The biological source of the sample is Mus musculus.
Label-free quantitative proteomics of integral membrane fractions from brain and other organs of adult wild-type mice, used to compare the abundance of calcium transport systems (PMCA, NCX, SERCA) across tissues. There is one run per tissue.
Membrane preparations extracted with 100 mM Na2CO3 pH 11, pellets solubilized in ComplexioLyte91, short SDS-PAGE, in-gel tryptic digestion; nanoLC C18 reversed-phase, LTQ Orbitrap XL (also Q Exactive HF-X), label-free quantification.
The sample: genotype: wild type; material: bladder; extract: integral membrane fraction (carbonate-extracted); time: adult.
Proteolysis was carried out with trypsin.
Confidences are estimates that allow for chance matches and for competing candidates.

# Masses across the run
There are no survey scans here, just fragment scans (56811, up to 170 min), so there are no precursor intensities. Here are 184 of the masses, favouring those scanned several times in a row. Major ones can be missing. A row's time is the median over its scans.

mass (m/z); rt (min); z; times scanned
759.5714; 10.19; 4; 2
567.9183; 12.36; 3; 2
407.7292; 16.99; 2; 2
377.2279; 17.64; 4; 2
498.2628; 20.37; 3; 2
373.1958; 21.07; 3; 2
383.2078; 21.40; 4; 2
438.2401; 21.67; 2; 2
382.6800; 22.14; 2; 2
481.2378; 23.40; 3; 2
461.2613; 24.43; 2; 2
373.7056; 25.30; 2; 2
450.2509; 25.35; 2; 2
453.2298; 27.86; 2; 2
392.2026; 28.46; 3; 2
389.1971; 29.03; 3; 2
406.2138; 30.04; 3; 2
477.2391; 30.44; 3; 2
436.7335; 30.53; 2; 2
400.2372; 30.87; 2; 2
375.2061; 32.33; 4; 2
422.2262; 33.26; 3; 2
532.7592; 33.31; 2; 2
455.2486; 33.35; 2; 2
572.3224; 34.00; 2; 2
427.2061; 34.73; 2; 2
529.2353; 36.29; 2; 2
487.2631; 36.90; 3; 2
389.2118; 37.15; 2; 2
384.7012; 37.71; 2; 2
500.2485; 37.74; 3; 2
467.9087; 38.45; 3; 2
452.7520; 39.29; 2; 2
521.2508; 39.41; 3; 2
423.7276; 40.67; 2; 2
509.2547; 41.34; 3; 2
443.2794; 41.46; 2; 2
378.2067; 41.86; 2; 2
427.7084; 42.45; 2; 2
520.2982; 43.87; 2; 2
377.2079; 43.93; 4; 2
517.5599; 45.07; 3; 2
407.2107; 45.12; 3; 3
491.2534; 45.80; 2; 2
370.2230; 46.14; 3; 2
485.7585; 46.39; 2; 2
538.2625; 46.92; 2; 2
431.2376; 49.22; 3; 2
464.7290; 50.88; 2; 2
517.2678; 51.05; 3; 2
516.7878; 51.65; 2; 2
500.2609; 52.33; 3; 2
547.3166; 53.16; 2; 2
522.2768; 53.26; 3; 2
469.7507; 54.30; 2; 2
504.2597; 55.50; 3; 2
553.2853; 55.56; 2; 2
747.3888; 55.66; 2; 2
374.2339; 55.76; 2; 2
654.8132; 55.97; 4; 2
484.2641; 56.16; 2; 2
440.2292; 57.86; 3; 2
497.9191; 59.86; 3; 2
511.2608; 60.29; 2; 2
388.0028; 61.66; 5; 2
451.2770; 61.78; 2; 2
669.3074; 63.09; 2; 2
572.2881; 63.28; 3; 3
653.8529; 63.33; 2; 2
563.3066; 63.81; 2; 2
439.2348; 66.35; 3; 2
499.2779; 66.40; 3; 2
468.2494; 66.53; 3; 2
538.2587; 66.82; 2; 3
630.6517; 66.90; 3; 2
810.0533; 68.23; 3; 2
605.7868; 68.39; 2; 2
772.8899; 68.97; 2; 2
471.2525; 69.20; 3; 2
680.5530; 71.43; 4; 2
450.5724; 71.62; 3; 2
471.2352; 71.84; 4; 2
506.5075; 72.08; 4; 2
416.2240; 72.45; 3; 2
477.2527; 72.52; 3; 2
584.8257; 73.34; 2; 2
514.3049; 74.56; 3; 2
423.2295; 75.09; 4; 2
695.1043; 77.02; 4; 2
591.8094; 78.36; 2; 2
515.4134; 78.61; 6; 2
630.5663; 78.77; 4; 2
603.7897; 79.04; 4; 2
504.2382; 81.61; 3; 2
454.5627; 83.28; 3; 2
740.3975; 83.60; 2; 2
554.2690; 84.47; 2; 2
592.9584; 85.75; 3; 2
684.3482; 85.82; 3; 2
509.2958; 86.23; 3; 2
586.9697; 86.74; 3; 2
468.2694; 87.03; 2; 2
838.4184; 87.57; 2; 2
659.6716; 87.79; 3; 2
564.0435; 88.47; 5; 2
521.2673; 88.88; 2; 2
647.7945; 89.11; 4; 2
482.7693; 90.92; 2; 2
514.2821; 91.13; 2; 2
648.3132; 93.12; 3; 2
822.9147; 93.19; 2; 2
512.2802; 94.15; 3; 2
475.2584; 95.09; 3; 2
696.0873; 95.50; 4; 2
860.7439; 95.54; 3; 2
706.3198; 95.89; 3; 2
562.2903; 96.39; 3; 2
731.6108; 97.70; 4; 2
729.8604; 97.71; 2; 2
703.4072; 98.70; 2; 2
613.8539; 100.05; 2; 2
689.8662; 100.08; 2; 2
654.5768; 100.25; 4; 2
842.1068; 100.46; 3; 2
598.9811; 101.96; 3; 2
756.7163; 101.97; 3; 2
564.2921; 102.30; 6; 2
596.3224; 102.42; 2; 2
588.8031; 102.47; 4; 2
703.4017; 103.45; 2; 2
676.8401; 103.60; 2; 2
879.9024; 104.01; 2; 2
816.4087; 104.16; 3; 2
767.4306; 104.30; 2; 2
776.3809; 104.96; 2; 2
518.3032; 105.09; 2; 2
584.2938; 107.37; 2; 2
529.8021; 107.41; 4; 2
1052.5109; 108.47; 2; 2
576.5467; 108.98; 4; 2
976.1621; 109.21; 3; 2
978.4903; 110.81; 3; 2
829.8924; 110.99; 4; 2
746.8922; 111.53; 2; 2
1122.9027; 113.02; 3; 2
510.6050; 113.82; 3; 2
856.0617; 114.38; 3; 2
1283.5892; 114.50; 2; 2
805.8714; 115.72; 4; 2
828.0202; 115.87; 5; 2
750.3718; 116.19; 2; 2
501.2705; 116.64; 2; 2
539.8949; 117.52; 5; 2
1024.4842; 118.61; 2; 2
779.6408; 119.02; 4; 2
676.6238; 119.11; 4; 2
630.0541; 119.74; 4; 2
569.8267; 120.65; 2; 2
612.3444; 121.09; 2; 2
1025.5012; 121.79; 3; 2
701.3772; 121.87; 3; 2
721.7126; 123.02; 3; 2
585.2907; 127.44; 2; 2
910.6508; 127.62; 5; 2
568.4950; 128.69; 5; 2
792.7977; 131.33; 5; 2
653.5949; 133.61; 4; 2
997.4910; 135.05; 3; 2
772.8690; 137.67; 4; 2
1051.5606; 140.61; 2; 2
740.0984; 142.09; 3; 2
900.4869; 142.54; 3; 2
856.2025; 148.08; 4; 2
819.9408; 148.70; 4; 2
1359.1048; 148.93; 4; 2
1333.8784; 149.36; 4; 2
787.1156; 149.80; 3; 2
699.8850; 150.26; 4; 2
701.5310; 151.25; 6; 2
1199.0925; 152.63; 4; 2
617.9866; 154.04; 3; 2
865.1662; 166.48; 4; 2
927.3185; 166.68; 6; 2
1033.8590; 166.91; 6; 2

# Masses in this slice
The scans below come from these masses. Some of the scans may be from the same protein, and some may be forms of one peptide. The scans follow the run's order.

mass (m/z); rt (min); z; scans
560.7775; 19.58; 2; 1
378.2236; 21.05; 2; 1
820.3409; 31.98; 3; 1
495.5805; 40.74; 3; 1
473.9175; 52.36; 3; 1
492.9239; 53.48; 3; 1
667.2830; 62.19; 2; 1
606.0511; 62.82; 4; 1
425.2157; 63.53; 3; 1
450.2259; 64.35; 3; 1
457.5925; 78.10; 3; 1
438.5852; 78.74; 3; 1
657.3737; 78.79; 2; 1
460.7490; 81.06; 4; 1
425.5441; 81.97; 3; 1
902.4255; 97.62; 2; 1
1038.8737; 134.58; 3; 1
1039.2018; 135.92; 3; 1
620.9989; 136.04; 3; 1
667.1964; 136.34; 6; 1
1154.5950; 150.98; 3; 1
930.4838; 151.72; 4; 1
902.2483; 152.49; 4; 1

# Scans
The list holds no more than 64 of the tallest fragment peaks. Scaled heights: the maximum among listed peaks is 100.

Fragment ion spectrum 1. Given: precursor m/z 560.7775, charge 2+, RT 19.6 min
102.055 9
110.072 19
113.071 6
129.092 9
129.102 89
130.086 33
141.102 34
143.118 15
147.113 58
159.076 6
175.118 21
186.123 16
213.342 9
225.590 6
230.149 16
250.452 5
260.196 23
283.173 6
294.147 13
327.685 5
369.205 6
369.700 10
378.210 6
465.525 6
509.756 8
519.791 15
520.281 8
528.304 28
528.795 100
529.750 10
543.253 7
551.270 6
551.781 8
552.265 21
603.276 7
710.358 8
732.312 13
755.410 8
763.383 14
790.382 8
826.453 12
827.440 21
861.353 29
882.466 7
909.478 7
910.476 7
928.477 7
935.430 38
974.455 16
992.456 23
Peak annotations: 147.113 (y1); 260.196 (y2); 763.383 (y7); 935.430 (y9); 603.276 (b6); 732.312 (b7); 861.353 (b8); 974.455 (b9); 129.102 (y1-H2O); 130.086 (y1-NH3); 551.781 (parent-H2O(2+)); 552.265 (parent-NH3(2+)); 102.055 (Imm-E)
Peptide call: K(cam)GDSSAEELK - 60% or (cam)-KGDSSAEELK - 15% or KGD(cam)SSAEELK - 10%
The fragments leave the site open.
Source protein: Large ribosomal subunit protein eL13 (Rpl13, P47963)

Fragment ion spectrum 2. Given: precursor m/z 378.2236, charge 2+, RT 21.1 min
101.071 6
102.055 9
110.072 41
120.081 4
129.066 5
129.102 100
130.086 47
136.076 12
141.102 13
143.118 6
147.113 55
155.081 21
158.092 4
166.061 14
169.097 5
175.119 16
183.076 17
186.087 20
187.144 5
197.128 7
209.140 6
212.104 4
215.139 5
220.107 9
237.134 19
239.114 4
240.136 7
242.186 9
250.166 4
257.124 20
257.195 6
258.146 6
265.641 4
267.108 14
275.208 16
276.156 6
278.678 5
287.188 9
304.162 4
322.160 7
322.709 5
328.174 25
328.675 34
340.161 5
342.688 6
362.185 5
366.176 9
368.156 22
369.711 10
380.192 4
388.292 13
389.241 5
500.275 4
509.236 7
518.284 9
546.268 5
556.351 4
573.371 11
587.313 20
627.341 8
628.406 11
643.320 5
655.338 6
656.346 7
Peak annotations: 147.113 (y1); 275.208 (y2); 388.292 (y3); 573.371 (y5); 287.188 (y5(2+)); 322.709 (y6(2+)); 183.076 (b2); 368.156 (b4); 129.102 (y1-H2O); 130.086 (y1-NH3); 257.195 (y2-H2O); 250.166 (y4-NH3(2+)); 556.351 (y5-NH3); 278.678 (y5-NH3(2+)); 155.081 (a2); 212.104 (a3); 340.161 (a4); 369.711 (parent-NH3(2+)); 257.124 (internal AGQ); 101.071 (Imm-Q)
Peptide call: (pyro)-QAGQIKK - 99%
Source protein: Caveolae-associated protein 1 (Cavin1, O54724)

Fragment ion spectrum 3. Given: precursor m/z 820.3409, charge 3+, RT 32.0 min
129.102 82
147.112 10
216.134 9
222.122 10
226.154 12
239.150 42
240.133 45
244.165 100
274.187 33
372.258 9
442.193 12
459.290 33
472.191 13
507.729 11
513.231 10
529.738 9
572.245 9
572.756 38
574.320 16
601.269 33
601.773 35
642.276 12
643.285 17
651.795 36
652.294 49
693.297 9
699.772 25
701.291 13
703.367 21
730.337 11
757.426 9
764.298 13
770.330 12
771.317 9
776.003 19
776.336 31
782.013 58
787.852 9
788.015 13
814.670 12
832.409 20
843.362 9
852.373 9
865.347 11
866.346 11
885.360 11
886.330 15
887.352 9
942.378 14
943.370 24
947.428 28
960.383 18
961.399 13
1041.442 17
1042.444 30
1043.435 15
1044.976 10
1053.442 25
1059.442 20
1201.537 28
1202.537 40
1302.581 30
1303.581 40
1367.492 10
Peak annotations: 147.112 (y1); 601.269 (y5); 513.231 (b8(2+)); 701.291 (b11(2+)); 129.102 (y1-H2O); 866.346 (y15-H2O(2+)); 240.133 (b2-H2O); 885.360 (b15-H2O(2+)); 814.670 (parent-NH3(3+))
Peptide call: KEHTVDWEC(cam)ESN(deam)SSPADSHDK - 35%
Source protein: Fibrous sheath-interacting protein 2 (Fsip2, A2ARZ3), if the peptide is right

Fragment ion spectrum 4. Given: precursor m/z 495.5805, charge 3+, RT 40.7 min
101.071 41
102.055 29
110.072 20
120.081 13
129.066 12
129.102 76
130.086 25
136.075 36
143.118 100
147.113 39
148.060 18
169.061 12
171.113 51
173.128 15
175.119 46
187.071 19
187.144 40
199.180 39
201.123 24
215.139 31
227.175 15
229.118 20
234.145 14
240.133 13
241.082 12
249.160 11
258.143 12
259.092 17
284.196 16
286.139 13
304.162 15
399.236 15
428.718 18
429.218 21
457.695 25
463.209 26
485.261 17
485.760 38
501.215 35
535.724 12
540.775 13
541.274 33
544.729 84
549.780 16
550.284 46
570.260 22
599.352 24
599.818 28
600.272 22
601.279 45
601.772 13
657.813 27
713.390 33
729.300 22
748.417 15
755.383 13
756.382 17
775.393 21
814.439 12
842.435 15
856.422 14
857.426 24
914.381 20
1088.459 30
Peak annotations: 175.119 (y1); 463.209 (y3); 600.272 (y4); 729.300 (y5); 914.381 (y7); 457.695 (y7(2+)); 501.215 (y8(2+)); 1088.459 (y9); 544.729 (y9(2+)); 601.279 (y10(2+)); 657.813 (y11(2+)); 171.113 (b2); 284.196 (b3); 535.724 (y9-H2O(2+)); 143.118 (a2); 101.071 (Imm-Q); 102.055 (Imm-E); 110.072 (Imm-H)
Peptide call: AVLLSSGQEHC(cam)QR - 99%
Source protein: Integrin alpha-11 (Itga11, P61622)
Probable second peptide in the scan: EGVVEITGKHEER, 3+, precursor 494.92. Ions: 187.071 (b2); 286.139 (b3); 304.162 (y2); 570.260 (y4); 755.383 (y6); 856.422 (y7)

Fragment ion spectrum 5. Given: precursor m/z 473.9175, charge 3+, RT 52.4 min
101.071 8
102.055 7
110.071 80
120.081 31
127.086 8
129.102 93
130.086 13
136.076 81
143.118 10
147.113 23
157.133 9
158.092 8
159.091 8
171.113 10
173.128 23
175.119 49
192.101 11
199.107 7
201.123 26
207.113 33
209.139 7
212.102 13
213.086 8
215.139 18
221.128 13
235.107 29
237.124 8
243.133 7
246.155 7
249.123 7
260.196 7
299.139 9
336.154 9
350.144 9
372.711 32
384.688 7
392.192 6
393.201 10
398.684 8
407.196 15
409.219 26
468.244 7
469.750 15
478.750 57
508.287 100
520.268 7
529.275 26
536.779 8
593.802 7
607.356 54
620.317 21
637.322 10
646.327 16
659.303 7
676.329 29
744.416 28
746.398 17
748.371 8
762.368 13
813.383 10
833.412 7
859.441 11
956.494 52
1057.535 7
Peak annotations: 175.119 (y1); 246.155 (y2); 409.219 (y3); 508.287 (y4); 607.356 (y5); 744.416 (y6); 372.711 (y6(2+)); 859.441 (y7); 956.494 (y8); 478.750 (y8(2+)); 1057.535 (y9); 529.275 (y9(2+)); 646.327 (y11(2+)); 676.329 (b6); 813.383 (b7); 407.196 (b7(2+)); 158.092 (y1-NH3); 392.192 (y3-NH3); 469.750 (y8-H2O(2+)); 520.268 (y9-H2O(2+)); 593.802 (y10-H2O(2+)); 637.322 (y11-H2O(2+)); 199.107 (b2-NH3); 659.303 (b6-NH3); 398.684 (b7-NH3(2+)); 468.244 (parent-NH3(3+)); 207.113 (internal SF-CO); 213.086 (internal PD); 221.128 (internal FT-CO); 235.107 (internal SF); 249.123 (internal FT); 336.154 (internal SFT); 350.144 (internal PDH); 110.071 (Imm-H); 120.081 (Imm-F); 136.076 (Imm-Y)
Peptide call: KSFTPDHVVYAR - 99%
Source protein: Caveolae-associated protein 1 (Cavin1, O54724)

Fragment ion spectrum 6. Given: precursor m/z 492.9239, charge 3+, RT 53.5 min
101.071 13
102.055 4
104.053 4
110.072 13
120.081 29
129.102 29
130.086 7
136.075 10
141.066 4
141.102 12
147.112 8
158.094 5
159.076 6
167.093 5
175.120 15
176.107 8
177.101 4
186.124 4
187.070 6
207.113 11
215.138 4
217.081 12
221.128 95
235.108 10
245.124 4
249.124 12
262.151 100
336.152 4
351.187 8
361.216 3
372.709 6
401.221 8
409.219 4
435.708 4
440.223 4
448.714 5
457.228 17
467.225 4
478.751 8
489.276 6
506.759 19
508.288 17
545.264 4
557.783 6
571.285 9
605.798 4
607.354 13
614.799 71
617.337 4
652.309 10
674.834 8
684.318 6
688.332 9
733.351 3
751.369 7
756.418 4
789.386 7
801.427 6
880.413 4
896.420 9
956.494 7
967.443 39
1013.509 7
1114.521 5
Peak annotations: 175.120 (y1); 409.219 (y3); 508.288 (y4); 607.354 (y5); 801.427 (y6); 401.221 (y6(2+)); 1013.509 (y8); 557.783 (y9(2+)); 674.834 (y11(2+)); 435.708 (b7(2+)); 158.094 (y1-NH3); 110.072 (Imm-H); 120.081 (Imm-F); 136.075 (Imm-Y)
Peptide call: KSFTPDH(cam)VVYAR - 35% or KSFTPD(cam)HVVYAR - 15%
The fragments leave the site open.
Source protein: Caveolae-associated protein 1 (Cavin1, O54724), if the peptide is right

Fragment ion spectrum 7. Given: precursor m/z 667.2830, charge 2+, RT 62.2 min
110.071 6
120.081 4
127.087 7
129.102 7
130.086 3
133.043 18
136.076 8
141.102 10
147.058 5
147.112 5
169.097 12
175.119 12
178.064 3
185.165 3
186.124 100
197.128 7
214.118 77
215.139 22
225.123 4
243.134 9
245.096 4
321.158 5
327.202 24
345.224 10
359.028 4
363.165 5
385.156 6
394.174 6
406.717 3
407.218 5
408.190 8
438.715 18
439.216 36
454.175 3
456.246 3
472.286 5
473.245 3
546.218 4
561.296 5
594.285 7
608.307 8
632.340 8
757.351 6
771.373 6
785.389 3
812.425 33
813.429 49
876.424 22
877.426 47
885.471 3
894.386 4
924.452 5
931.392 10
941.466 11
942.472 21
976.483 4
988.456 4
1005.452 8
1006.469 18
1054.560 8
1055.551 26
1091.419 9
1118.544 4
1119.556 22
Peak annotations: 147.112 (y1); 321.158 (y2); 408.190 (y3); 608.307 (y5); 771.373 (y6); 931.392 (y7); 1091.419 (y8); 546.218 (y8(2+)); 243.134 (b2); 129.102 (y1-H2O); 130.086 (y1-NH3); 225.123 (b2-H2O); 385.156 (b3-H2O); 215.139 (a2); 133.043 (Imm-C(cam)); 136.076 (Imm-Y)
Peptide call: EIC(cam)C(cam)YSISC(pam)K - 40%
Source protein: ADP-ribosylation factor-like protein 8B (Arl8b, Q9CQW2) (or a close relative), if the peptide is right

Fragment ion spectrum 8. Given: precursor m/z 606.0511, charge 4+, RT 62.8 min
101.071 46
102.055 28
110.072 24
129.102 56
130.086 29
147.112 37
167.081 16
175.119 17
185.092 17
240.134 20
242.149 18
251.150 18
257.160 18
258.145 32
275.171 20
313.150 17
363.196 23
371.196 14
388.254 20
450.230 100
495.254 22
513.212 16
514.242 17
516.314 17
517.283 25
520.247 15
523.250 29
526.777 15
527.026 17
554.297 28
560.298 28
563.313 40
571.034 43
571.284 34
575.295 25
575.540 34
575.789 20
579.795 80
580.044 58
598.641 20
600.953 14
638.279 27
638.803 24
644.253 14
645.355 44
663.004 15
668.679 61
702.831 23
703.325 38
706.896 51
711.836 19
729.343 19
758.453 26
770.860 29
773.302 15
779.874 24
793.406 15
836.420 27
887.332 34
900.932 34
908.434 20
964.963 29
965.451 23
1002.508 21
Peak annotations: no assignments
Peptide call: no reliable match
Several fragments fit a peptide of similar m/z: LHM(ox)DMENLQEEKDTEISSTR, 4+, precursor 606.28. Ions: 175.119 (y1); 251.150 (b2); 363.196 (y3); 450.230 (y4); 513.212 (b4); 563.313 (y5); 644.253 (b5); 793.406 (y7); 908.434 (y8)

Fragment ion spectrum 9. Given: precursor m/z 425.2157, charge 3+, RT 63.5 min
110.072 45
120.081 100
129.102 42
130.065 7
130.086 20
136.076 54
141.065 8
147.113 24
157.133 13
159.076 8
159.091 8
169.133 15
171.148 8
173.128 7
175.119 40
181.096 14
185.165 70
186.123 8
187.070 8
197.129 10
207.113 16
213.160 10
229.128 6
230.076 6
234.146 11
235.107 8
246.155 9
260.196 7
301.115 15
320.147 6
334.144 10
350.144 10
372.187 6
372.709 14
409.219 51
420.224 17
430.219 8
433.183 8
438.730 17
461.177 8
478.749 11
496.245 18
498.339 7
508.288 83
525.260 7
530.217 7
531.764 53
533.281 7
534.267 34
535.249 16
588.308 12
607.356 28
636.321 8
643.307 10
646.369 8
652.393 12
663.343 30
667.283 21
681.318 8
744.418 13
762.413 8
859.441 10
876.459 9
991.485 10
Relative to scan 5, the neutral mass is about 146.11 Da lighter. The peaks in common include that scan's y2, y3, y4, y5, y6, y6(2+), y7 and y8(2+). Moved by the same mass, divided by the ion's charge: scan 5's b6 to 530.217 (b5 here), b7 to 667.283 (b6 here), b7(2+) to 334.144 (b6(2+) here).
Peak annotations: 175.119 (y1); 246.155 (y2); 409.219 (y3); 508.288 (y4); 607.356 (y5); 744.418 (y6); 372.709 (y6(2+)); 859.441 (y7); 430.219 (y7(2+)); 478.749 (y8(2+)); 235.107 (b2); 530.217 (b5); 667.283 (b6); 334.144 (b6(2+)); 229.128 (y2-NH3); 207.113 (a2); 181.096 (internal T(-h2o)P); 350.144 (internal PDH); 433.183 (internal T(-h2o)PDH); 110.072 (Imm-H); 120.081 (Imm-F); 136.076 (Imm-Y)
Peptide call: SFT(-h2o)PDHVVYAR - 85%
Source protein: Caveolae-associated protein 1 (Cavin1, O54724)

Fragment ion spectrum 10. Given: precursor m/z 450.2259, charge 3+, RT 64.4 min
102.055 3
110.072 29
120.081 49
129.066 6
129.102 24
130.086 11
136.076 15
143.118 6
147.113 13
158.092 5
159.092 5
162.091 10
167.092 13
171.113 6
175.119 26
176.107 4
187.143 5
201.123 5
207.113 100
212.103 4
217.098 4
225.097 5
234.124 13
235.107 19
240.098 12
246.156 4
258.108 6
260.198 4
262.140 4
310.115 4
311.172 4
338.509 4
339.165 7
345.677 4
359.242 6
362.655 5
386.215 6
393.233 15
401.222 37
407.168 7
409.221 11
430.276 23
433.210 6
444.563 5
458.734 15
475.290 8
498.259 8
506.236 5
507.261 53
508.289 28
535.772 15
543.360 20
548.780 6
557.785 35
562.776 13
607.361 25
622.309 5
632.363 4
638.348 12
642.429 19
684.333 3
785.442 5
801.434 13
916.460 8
Against scan 5, this peptide measures about 71.07 Da lighter. The peaks in common include that scan's y1, y2, y3, y4 and y5.
Peak annotations: 175.119 (y1); 246.156 (y2); 409.221 (y3); 508.289 (y4); 607.361 (y5); 801.434 (y6); 401.222 (y6(2+)); 916.460 (y7); 458.734 (y7(2+)); 507.261 (y8(2+)); 338.509 (y8(3+)); 557.785 (y9(2+)); 235.107 (b2); 433.210 (b4); 158.092 (y1-NH3); 498.259 (y8-H2O(2+)); 548.780 (y9-H2O(2+)); 622.309 (y10-H2O(2+)); 217.098 (b2-H2O); 362.655 (b6-H2O(2+)); 207.113 (a2); 310.115 (internal DH(cam)); 407.168 (internal PDH(cam)); 506.236 (internal PDH(cam)V); 110.072 (Imm-H); 120.081 (Imm-F); 136.076 (Imm-Y)
Peptide call: SFTPDH(cam)VVYAR - 90%
Source protein: Caveolae-associated protein 1 (Cavin1, O54724)

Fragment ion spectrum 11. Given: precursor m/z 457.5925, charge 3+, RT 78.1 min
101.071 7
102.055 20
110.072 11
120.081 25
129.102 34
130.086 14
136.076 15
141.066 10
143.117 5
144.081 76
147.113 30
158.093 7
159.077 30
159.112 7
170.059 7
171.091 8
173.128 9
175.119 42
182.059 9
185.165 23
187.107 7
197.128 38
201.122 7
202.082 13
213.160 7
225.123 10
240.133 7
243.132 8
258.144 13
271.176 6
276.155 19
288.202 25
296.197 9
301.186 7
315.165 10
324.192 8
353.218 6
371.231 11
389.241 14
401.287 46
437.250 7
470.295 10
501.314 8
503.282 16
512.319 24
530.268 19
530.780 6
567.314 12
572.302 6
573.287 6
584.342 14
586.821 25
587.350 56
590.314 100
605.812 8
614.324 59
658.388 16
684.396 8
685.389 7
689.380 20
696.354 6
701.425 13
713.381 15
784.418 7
Peak annotations: 175.119 (y1); 288.202 (y2); 401.287 (y3); 587.350 (y4); 658.388 (y5); 371.231 (b3); 470.295 (b4); 584.342 (b5); 713.381 (b6); 784.418 (b7); 158.093 (y1-NH3); 271.176 (y2-NH3); 353.218 (b3-H2O); 567.314 (b5-NH3); 696.354 (b6-NH3); 590.314 (b10-NH3(2+)); 685.389 (a6); 102.055 (Imm-E)
Peptide call: KLEVNEAE(cam)LLR - 90%
Source protein: Caveolae-associated protein 1 (Cavin1, O54724)

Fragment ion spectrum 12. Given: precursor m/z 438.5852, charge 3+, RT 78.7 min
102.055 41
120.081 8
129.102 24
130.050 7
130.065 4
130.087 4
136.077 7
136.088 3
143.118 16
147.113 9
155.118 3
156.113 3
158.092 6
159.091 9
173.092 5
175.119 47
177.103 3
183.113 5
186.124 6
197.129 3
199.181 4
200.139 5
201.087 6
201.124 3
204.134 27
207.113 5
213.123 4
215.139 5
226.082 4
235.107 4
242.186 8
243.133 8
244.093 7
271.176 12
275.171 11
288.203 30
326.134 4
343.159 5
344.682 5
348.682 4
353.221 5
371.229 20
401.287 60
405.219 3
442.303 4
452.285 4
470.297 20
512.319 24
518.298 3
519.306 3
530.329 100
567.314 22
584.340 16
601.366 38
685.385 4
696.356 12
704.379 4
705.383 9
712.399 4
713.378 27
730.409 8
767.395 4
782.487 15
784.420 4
Relative to scan 11, the neutral mass is about 57.02 Da lighter. Recurring here: scan 11's b3, b4, b5, b6, b7, y1, y2 and y3. Moved by the same mass: that scan's y4 to 530.329, y5 to 601.366.
Peak annotations: 175.119 (y1); 288.203 (y2); 401.287 (y3); 530.329 (y4); 601.366 (y5); 730.409 (y6); 242.186 (b2); 371.229 (b3); 470.297 (b4); 584.340 (b5); 713.378 (b6); 784.420 (b7); 158.092 (y1-NH3); 271.176 (y2-NH3); 512.319 (y4-H2O); 712.399 (y6-H2O); 353.221 (b3-H2O); 452.285 (b4-H2O); 567.314 (b5-NH3); 696.356 (b6-NH3); 348.682 (b6-NH3(2+)); 767.395 (b7-NH3); 442.303 (a4); 685.385 (a6); 173.092 (internal EA-CO); 201.087 (internal EA); 215.139 (internal LE-CO); 226.082 (internal NE-H2O); 243.133 (internal LE); 244.093 (internal NE); 343.159 (internal EVN); 102.055 (Imm-E)
Peptide call: KLEVNEAELLR - 99%
Source protein: Caveolae-associated protein 1 (Cavin1, O54724)

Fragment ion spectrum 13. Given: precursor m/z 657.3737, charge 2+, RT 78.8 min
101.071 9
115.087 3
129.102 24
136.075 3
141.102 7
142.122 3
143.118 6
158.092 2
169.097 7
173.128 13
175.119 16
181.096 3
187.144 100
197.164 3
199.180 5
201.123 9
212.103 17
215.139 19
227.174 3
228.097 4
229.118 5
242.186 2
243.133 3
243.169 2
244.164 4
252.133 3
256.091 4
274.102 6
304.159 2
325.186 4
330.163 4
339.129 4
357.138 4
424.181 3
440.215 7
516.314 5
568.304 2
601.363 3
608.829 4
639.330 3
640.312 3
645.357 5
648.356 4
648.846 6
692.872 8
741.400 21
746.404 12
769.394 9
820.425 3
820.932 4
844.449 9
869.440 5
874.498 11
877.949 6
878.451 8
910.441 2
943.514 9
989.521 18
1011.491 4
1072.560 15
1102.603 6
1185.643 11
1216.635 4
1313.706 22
Same neutral mass as scan 12, in a different charge state and at about the same time. The peaks in common include scan 12's b2, y1 and y5.
Peak annotations: 175.119 (y1); 601.363 (y5); 844.449 (y7); 943.514 (y8); 1072.560 (y9); 1185.643 (y10); 242.186 (b2); 158.092 (y1-NH3)
Peptide call: KLEVNEAELLR - 90%
Source protein: Caveolae-associated protein 1 (Cavin1, O54724)

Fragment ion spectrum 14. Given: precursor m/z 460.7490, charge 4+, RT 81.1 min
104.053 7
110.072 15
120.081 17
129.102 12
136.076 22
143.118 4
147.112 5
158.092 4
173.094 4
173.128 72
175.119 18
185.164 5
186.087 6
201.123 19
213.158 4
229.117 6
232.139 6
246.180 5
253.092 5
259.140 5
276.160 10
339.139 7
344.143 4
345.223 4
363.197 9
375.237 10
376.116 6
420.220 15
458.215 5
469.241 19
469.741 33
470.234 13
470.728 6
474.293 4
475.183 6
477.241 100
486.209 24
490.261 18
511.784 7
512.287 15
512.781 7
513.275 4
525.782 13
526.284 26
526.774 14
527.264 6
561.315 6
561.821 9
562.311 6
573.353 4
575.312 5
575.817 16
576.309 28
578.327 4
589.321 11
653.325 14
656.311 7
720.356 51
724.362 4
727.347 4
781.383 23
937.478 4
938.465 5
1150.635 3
Peak annotations: 175.119 (y1); 363.197 (y3); 420.220 (y4); 477.241 (y5); 576.309 (y6); 158.092 (y1-NH3); 259.140 (y2-NH3); 104.053 (Imm-M); 110.072 (Imm-H)
Peptide call: MDKAQIHDLVLVGGSTR - 90%
Source protein: Heat shock 70 kDa protein 1B (Hspa1b, P17879) (or a close relative)

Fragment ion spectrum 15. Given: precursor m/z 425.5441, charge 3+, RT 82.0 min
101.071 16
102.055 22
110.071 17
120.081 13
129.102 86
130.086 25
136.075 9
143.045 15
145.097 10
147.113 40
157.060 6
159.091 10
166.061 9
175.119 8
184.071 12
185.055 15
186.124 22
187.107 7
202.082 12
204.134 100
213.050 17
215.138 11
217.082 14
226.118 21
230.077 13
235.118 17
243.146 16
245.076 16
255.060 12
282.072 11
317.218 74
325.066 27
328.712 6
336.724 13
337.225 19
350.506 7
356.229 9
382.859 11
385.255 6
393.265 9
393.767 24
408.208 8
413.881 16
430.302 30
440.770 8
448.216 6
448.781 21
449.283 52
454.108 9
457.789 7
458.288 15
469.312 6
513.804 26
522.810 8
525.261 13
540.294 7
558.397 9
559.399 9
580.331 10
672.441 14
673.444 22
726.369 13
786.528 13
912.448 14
Peak annotations: 175.119 (y1); 540.294 (y4); 726.369 (y5); 912.448 (y6); 525.261 (y7(2+)); 350.506 (y7(3+)); 382.859 (y8(3+)); 226.118 (b3); 448.216 (y6-NH3(2+)); 101.071 (a2); 110.071 (Imm-H); 159.091 (Imm-W)
Peptide call: GAPHWWDHLR - 90%
Source protein: Alkaline ceramidase 2 (Acer2, Q8VD53)

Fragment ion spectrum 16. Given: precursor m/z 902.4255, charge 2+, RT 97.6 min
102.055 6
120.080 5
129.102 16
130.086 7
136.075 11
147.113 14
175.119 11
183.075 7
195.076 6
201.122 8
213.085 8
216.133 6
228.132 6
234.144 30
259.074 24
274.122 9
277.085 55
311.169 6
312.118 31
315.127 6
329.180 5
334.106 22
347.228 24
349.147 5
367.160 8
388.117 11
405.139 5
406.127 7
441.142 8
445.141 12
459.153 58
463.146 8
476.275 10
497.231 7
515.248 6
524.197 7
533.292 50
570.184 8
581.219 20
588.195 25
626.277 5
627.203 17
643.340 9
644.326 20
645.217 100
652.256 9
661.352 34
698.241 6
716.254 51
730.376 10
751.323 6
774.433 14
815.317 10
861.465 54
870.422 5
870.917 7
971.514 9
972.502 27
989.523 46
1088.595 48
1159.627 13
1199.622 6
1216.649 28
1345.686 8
Peak annotations: 147.113 (y1); 234.144 (y2); 347.228 (y3); 476.275 (y4); 533.292 (y5); 661.352 (y6); 774.433 (y7); 861.465 (y8); 989.523 (y9); 1088.595 (y10); 1159.627 (y11); 1216.649 (y12); 1345.686 (y13); 183.075 (b2); 312.118 (b3); 459.153 (b4); 588.195 (b5); 645.217 (b6); 716.254 (b7); 815.317 (b8); 129.102 (y1-H2O); 130.086 (y1-NH3); 216.133 (y2-H2O); 643.340 (y6-H2O); 644.326 (y6-NH3); 971.514 (y9-H2O); 972.502 (y9-NH3); 1199.622 (y12-NH3); 441.142 (b4-H2O); 524.197 (b5-CH4SO); 570.184 (b5-H2O); 581.219 (b6-CH4SO); 627.203 (b6-H2O); 652.256 (b7-CH4SO); 698.241 (b7-H2O); 751.323 (b8-CH4SO); 870.422 (parent-CH4SO(2+)); 201.122 (internal SI); 228.132 (internal VQ); 259.074 (internal EM(ox)-H2O); 277.085 (internal EM(ox)); 311.169 (internal QSI-H2O); 315.127 (internal QGE); 329.180 (internal QSI); 334.106 (internal M(ox)EG); 388.117 (internal EM(ox)E-H2O); 405.139 (internal M(ox)EGA); 406.127 (internal EM(ox)E); 463.146 (internal EM(ox)EG); 102.055 (Imm-E); 870.917 (parent-CH4SO(2+) isotope)
Peptide call: (pyro)-QAEM(ox)EGAVQSIQGELSK - 99%
Source protein: Caveolae-associated protein 1 (Cavin1, O54724)

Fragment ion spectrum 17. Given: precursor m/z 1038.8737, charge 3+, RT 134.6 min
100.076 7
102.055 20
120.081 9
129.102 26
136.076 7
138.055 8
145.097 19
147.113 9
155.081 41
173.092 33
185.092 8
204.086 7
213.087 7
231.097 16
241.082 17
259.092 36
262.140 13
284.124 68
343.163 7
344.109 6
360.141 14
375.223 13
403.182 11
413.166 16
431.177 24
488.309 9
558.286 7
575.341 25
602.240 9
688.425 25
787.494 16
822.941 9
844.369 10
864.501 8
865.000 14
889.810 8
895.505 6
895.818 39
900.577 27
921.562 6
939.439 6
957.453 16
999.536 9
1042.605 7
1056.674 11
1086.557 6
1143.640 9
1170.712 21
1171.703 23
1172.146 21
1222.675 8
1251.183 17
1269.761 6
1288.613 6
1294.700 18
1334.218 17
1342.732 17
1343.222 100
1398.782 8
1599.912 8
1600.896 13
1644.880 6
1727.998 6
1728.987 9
Peak annotations: 147.113 (y1); 262.140 (y2); 375.223 (y3); 488.309 (y4); 575.341 (y5); 688.425 (y6); 787.494 (y7); 900.577 (y8); 1056.674 (y10); 1170.712 (y11); 1599.912 (y15); 1727.998 (y16); 864.501 (y16(2+)); 1342.732 (y26(2+)); 173.092 (b2); 431.177 (b4); 129.102 (y1-H2O); 1334.218 (y26-NH3(2+)); 155.081 (b2-H2O); 284.124 (b3-H2O); 413.166 (b4-H2O); 145.097 (a2); 403.182 (a4); 185.092 (internal PS); 213.087 (internal TE-H2O); 231.097 (internal TE); 241.082 (internal EE-H2O); 259.092 (internal EE); 343.163 (internal DQV); 360.141 (internal TEE); 102.055 (Imm-E); 865.000 (y16(2+) isotope); 1728.987 (y16 isotope)
Peptide call: ATEEPSGTGSDELIKSDQVNGVLVLSLLDK - 99%
Source protein: Caveolae-associated protein 1 (Cavin1, O54724)

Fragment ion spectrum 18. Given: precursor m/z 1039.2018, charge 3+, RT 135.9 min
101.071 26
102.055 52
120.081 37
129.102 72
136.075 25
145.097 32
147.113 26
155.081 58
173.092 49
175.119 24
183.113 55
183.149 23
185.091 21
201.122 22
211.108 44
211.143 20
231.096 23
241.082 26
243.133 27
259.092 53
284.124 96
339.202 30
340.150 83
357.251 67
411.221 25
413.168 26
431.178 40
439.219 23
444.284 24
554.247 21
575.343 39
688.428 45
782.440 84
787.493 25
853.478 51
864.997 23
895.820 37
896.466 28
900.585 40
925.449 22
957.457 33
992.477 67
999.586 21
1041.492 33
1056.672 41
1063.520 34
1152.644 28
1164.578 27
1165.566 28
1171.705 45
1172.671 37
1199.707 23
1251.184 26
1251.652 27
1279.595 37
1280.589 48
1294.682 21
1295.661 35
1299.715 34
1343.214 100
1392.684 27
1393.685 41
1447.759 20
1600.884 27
Against scan 17, this peptide measures about 0.98 Da heavier. Shared peaks include scan 17's b2, b4, y1, y5, y6, y7, y8 and y10. Shifted by that mass, divided by the ion's charge: that scan's y11 to 1171.705, y15 to 1600.884, y16(2+) to 864.997, y26(2+) to 1343.214.
Peak annotations: 147.113 (y1); 575.343 (y5); 688.428 (y6); 787.493 (y7); 900.585 (y8); 1056.672 (y10); 1171.705 (y11); 1600.884 (y15); 864.997 (y16(2+)); 1251.184 (y24(2+)); 1294.682 (y25(2+)); 1343.214 (y26(2+)); 173.092 (b2); 431.178 (b4); 129.102 (y1-H2O); 155.081 (b2-H2O); 284.124 (b3-H2O); 413.168 (b4-H2O); 145.097 (a2); 101.071 (Imm-Q); 102.055 (Imm-E)
Peptide call: ATEEPSGTGSDELIKSDQVN(deam)GVLVLSLLDK - 90%
Source protein: Caveolae-associated protein 1 (Cavin1, O54724)

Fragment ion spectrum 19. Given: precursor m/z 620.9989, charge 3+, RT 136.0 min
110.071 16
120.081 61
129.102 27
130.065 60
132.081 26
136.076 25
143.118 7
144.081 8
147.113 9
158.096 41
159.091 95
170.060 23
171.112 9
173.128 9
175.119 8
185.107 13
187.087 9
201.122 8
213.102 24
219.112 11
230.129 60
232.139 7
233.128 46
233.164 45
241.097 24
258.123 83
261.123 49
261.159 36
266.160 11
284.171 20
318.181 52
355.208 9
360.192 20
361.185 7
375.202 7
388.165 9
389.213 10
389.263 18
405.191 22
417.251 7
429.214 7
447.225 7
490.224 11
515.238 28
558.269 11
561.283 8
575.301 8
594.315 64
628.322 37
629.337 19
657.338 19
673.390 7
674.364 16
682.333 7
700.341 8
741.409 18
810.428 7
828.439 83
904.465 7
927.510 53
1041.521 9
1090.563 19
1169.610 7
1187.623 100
Peak annotations: 147.113 (y1); 284.171 (y2); 355.208 (y3); 515.238 (y4); 628.322 (y5); 741.409 (y6); 828.439 (y7); 927.510 (y8); 1090.563 (y9); 1187.623 (y10); 594.315 (y10(2+)); 258.123 (b2); 405.191 (b3); 575.301 (b5); 674.364 (b6); 129.102 (y1-H2O); 266.160 (y2-H2O); 810.428 (y7-H2O); 1169.610 (y10-H2O); 230.129 (a2); 143.118 (internal IG-CO); 171.112 (internal IG); 173.128 (internal SL-CO); 201.122 (internal SL); 219.112 (internal AF); 233.128 (internal PY-CO); 233.164 (internal FI-CO); 261.123 (internal PY); 261.159 (internal FI); 318.181 (internal FIG); 360.192 (internal VPY); 417.251 (internal FIGV); 447.225 (internal PYVS); 673.390 (internal PYVSLL); 110.071 (Imm-H); 120.081 (Imm-F); 136.076 (Imm-Y); 159.091 (Imm-W)
Peptide call: WAFIGVPYVSLLC(cam)AHK - 99%
Source protein: Alkaline ceramidase 2 (Acer2, Q8VD53)

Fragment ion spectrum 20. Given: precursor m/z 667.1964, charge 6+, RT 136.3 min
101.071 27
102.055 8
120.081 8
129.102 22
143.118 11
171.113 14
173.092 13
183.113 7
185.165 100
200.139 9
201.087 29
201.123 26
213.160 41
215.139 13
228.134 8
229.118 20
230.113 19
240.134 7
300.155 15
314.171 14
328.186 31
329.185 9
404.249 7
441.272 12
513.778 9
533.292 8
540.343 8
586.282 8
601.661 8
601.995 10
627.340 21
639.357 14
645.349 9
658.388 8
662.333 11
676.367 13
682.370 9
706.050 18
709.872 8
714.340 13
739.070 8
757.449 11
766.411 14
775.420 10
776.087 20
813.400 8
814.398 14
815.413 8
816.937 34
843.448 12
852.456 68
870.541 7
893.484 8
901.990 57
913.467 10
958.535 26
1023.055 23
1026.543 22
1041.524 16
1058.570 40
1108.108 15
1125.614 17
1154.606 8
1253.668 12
Peak annotations: no assignments
Peptide call: unidentified

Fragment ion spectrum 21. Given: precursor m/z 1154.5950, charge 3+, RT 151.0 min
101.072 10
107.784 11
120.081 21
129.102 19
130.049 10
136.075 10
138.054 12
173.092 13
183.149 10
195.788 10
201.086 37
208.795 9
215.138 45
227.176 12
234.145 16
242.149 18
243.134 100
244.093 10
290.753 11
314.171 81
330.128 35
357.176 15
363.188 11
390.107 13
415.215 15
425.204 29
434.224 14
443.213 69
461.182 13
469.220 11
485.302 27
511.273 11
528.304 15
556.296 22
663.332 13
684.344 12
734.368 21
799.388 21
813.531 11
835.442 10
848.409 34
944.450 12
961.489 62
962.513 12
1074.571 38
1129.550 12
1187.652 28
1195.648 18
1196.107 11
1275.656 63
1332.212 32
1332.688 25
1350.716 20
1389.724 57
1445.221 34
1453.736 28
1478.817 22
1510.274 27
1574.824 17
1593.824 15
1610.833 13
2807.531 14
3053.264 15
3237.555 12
Peak annotations: 234.145 (y2); 363.188 (y3); 434.224 (y4); 663.332 (y6); 734.368 (y7); 848.409 (y8); 961.489 (y9); 1074.571 (y10); 1187.652 (y11); 1350.716 (y12); 1478.817 (y13); 1593.824 (y14); 1195.648 (y21(2+)); 1275.656 (y22(2+)); 1332.212 (y23(2+)); 1389.724 (y24(2+)); 1453.736 (y25(2+)); 1510.274 (y26(2+)); 1574.824 (y27(2+)); 243.134 (b2); 314.171 (b3); 443.213 (b4); 556.296 (b5); 684.344 (b6); 799.388 (b7); 129.102 (y1-H2O); 173.092 (y3-H2O(2+)); 944.450 (y9-NH3); 1445.221 (y25-NH3(2+)); 425.204 (b4-H2O); 1129.550 (b19-NH3(2+)); 215.138 (a2); 415.215 (a4); 528.304 (a5); 201.086 (internal EA); 227.176 (internal LL); 242.149 (internal LQ); 244.093 (internal QD); 330.128 (internal EAE); 357.176 (internal LQD); 390.107 (internal C(cam)ND); 101.072 (Imm-Q); 136.075 (Imm-Y)
Peptide call: IEAELQDIC(cam)NDVLELLDKYLILNATQAESK - 99%
Source protein: 14-3-3 protein beta/alpha (Ywhab, Q9CQV8)

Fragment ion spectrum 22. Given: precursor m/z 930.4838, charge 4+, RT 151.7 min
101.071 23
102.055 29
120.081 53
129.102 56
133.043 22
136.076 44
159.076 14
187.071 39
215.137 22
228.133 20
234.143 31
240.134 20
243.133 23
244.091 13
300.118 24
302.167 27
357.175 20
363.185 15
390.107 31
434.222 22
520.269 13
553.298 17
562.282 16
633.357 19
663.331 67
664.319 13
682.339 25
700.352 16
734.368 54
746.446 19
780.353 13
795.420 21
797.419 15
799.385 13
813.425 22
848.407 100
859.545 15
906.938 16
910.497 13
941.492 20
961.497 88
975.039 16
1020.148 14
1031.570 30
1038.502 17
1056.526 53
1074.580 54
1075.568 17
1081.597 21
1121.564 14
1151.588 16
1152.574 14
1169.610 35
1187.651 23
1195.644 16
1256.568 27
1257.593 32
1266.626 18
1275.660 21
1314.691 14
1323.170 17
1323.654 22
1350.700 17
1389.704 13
Relative to scan 21, the neutral mass is about 257.14 Da heavier. Shared peaks include that scan's y8, y9, y10, y11, y12, y21(2+), y22(2+) and y24(2+). Moved by the same mass: that scan's b4 to 700.352 (b6 here), b5 to 813.425 (b7 here), b6 to 941.492 (b8 here), b7 to 1056.526 (b9 here).
Peak annotations: 234.143 (y2); 363.185 (y3); 434.222 (y4); 562.282 (y5); 663.331 (y6); 734.368 (y7); 848.407 (y8); 961.497 (y9); 1074.580 (y10); 1187.651 (y11); 1350.700 (y12); 797.419 (y14(2+)); 910.497 (y16(2+)); 975.039 (y17(2+)); 1031.570 (y18(2+)); 1195.644 (y21(2+)); 1275.660 (y22(2+)); 1389.704 (y24(2+)); 700.352 (b6); 813.425 (b7); 941.492 (b8); 1056.526 (b9); 1169.610 (b10); 1266.626 (b21(2+)); 1323.170 (b22(2+)); 129.102 (y1-H2O); 240.134 (b2-H2O); 553.298 (b5-H2O); 682.339 (b6-H2O); 795.420 (b7-H2O); 1038.502 (b9-H2O); 1151.588 (b10-H2O); 1152.574 (b10-NH3); 102.055 (a1); 215.137 (internal IE-CO); 228.133 (internal LN); 243.133 (internal IE); 244.091 (internal QD); 357.175 (internal LQD); 390.107 (internal C(cam)ND); 101.071 (Imm-Q); 133.043 (Imm-C(cam)); 136.076 (Imm-Y)
Peptide call: EKIEAELQDIC(cam)NDVLELLDKYLILNATQAESK - 99%
Source protein: 14-3-3 protein beta/alpha (Ywhab, Q9CQV8)

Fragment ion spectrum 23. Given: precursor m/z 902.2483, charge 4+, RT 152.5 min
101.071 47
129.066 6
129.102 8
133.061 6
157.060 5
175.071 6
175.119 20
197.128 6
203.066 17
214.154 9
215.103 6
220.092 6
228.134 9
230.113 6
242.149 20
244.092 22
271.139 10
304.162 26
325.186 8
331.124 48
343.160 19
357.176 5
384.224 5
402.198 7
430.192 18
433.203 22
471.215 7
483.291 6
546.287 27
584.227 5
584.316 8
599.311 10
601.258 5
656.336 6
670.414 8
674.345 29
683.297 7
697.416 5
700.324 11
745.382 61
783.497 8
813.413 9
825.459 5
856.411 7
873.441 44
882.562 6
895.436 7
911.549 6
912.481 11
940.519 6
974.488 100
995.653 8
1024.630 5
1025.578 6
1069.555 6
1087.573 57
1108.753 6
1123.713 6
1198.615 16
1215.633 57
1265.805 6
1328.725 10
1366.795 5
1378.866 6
Peak annotations: 175.119 (y1); 304.162 (y2); 433.203 (y3); 546.287 (y4); 674.345 (y5); 745.382 (y6); 873.441 (y7); 974.488 (y8); 1087.573 (y9); 1215.633 (y10); 1328.725 (y11); 203.066 (b2); 331.124 (b3); 430.192 (b4); 601.258 (b6); 700.324 (b7); 813.413 (b8); 912.481 (b9); 656.336 (y5-H2O); 856.411 (y7-NH3); 1069.555 (y9-H2O); 1198.615 (y10-NH3); 599.311 (y10-H2O(2+)); 584.227 (b6-NH3); 683.297 (b7-NH3); 175.071 (a2); 402.198 (a4); 129.066 (internal GA); 214.154 (internal QI-CO); 215.103 (internal VD); 228.134 (internal QV); 230.113 (internal TQ); 242.149 (internal QI); 244.092 (internal DQ); 271.139 (internal VNG); 343.160 (internal DQV); 357.176 (internal DQI); 384.224 (internal NGVL); 483.291 (internal QIQL); 101.071 (Imm-Q)
Peptide call: SDQVNGVLVLSLLDKIIGAVDQIQLTQAQLEER - 99%
Source protein: Caveolae-associated protein 1 (Cavin1, O54724)

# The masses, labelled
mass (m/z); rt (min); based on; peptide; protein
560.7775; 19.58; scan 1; K(cam)GDSSAEELK (site uncertain); Rpl13
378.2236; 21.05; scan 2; (pyro)-QAGQIKK; Cavin1
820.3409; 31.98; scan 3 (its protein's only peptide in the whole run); KEHTVDWEC(cam)ESN(deam)SSPADSHDK (only a guess); Fsip2, if the peptide is right (rests on one peptide)
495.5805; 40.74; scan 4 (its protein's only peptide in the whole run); AVLLSSGQEHC(cam)QR; Itga11 (rests on one peptide)
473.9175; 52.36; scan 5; KSFTPDHVVYAR; Cavin1
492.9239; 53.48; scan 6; KSFTPDH(cam)VVYAR (only a guess); Cavin1, if the peptide is right
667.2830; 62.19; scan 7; EIC(cam)C(cam)YSISC(pam)K (only a guess); Arl8b (or a close relative), if the peptide is right
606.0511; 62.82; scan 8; no label; -
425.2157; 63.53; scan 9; SFT(-h2o)PDHVVYAR; Cavin1
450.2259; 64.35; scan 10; SFTPDH(cam)VVYAR; Cavin1
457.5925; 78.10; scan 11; KLEVNEAE(cam)LLR; Cavin1
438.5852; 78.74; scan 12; KLEVNEAELLR; Cavin1
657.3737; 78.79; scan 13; KLEVNEAELLR; Cavin1
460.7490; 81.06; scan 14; MDKAQIHDLVLVGGSTR; Hspa1b (or a close relative)
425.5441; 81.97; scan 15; GAPHWWDHLR; Acer2
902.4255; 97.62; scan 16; (pyro)-QAEM(ox)EGAVQSIQGELSK; Cavin1
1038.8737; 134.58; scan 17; ATEEPSGTGSDELIKSDQVNGVLVLSLLDK; Cavin1
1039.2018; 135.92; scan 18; ATEEPSGTGSDELIKSDQVN(deam)GVLVLSLLDK; Cavin1
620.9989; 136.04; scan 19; WAFIGVPYVSLLC(cam)AHK; Acer2
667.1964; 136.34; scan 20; no label; -
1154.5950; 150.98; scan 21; IEAELQDIC(cam)NDVLELLDKYLILNATQAESK; Ywhab
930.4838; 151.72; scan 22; EKIEAELQDIC(cam)NDVLELLDKYLILNATQAESK; Ywhab
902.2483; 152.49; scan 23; SDQVNGVLVLSLLDKIIGAVDQIQLTQAQLEER; Cavin1

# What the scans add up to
- Scans 2, 5, 9, 10, 11, 12, 13, 16, 17, 18 and 23: 7 peptides of Caveolae-associated protein 1 (Cavin1, O54724). These scans cover residues 33-97, 133-149 and 301-312 of its 392 residues. Scan 6 may belong here too.
- Scans 15 and 19: 2 peptides of Alkaline ceramidase 2 (Acer2, Q8VD53). These scans cover residues 2-11 and 253-268 of its 275 residues.
- Scans 21 and 22: 2 peptides of 14-3-3 protein beta/alpha (Ywhab, Q9CQV8). These scans cover residues 86-117 of its 246 residues.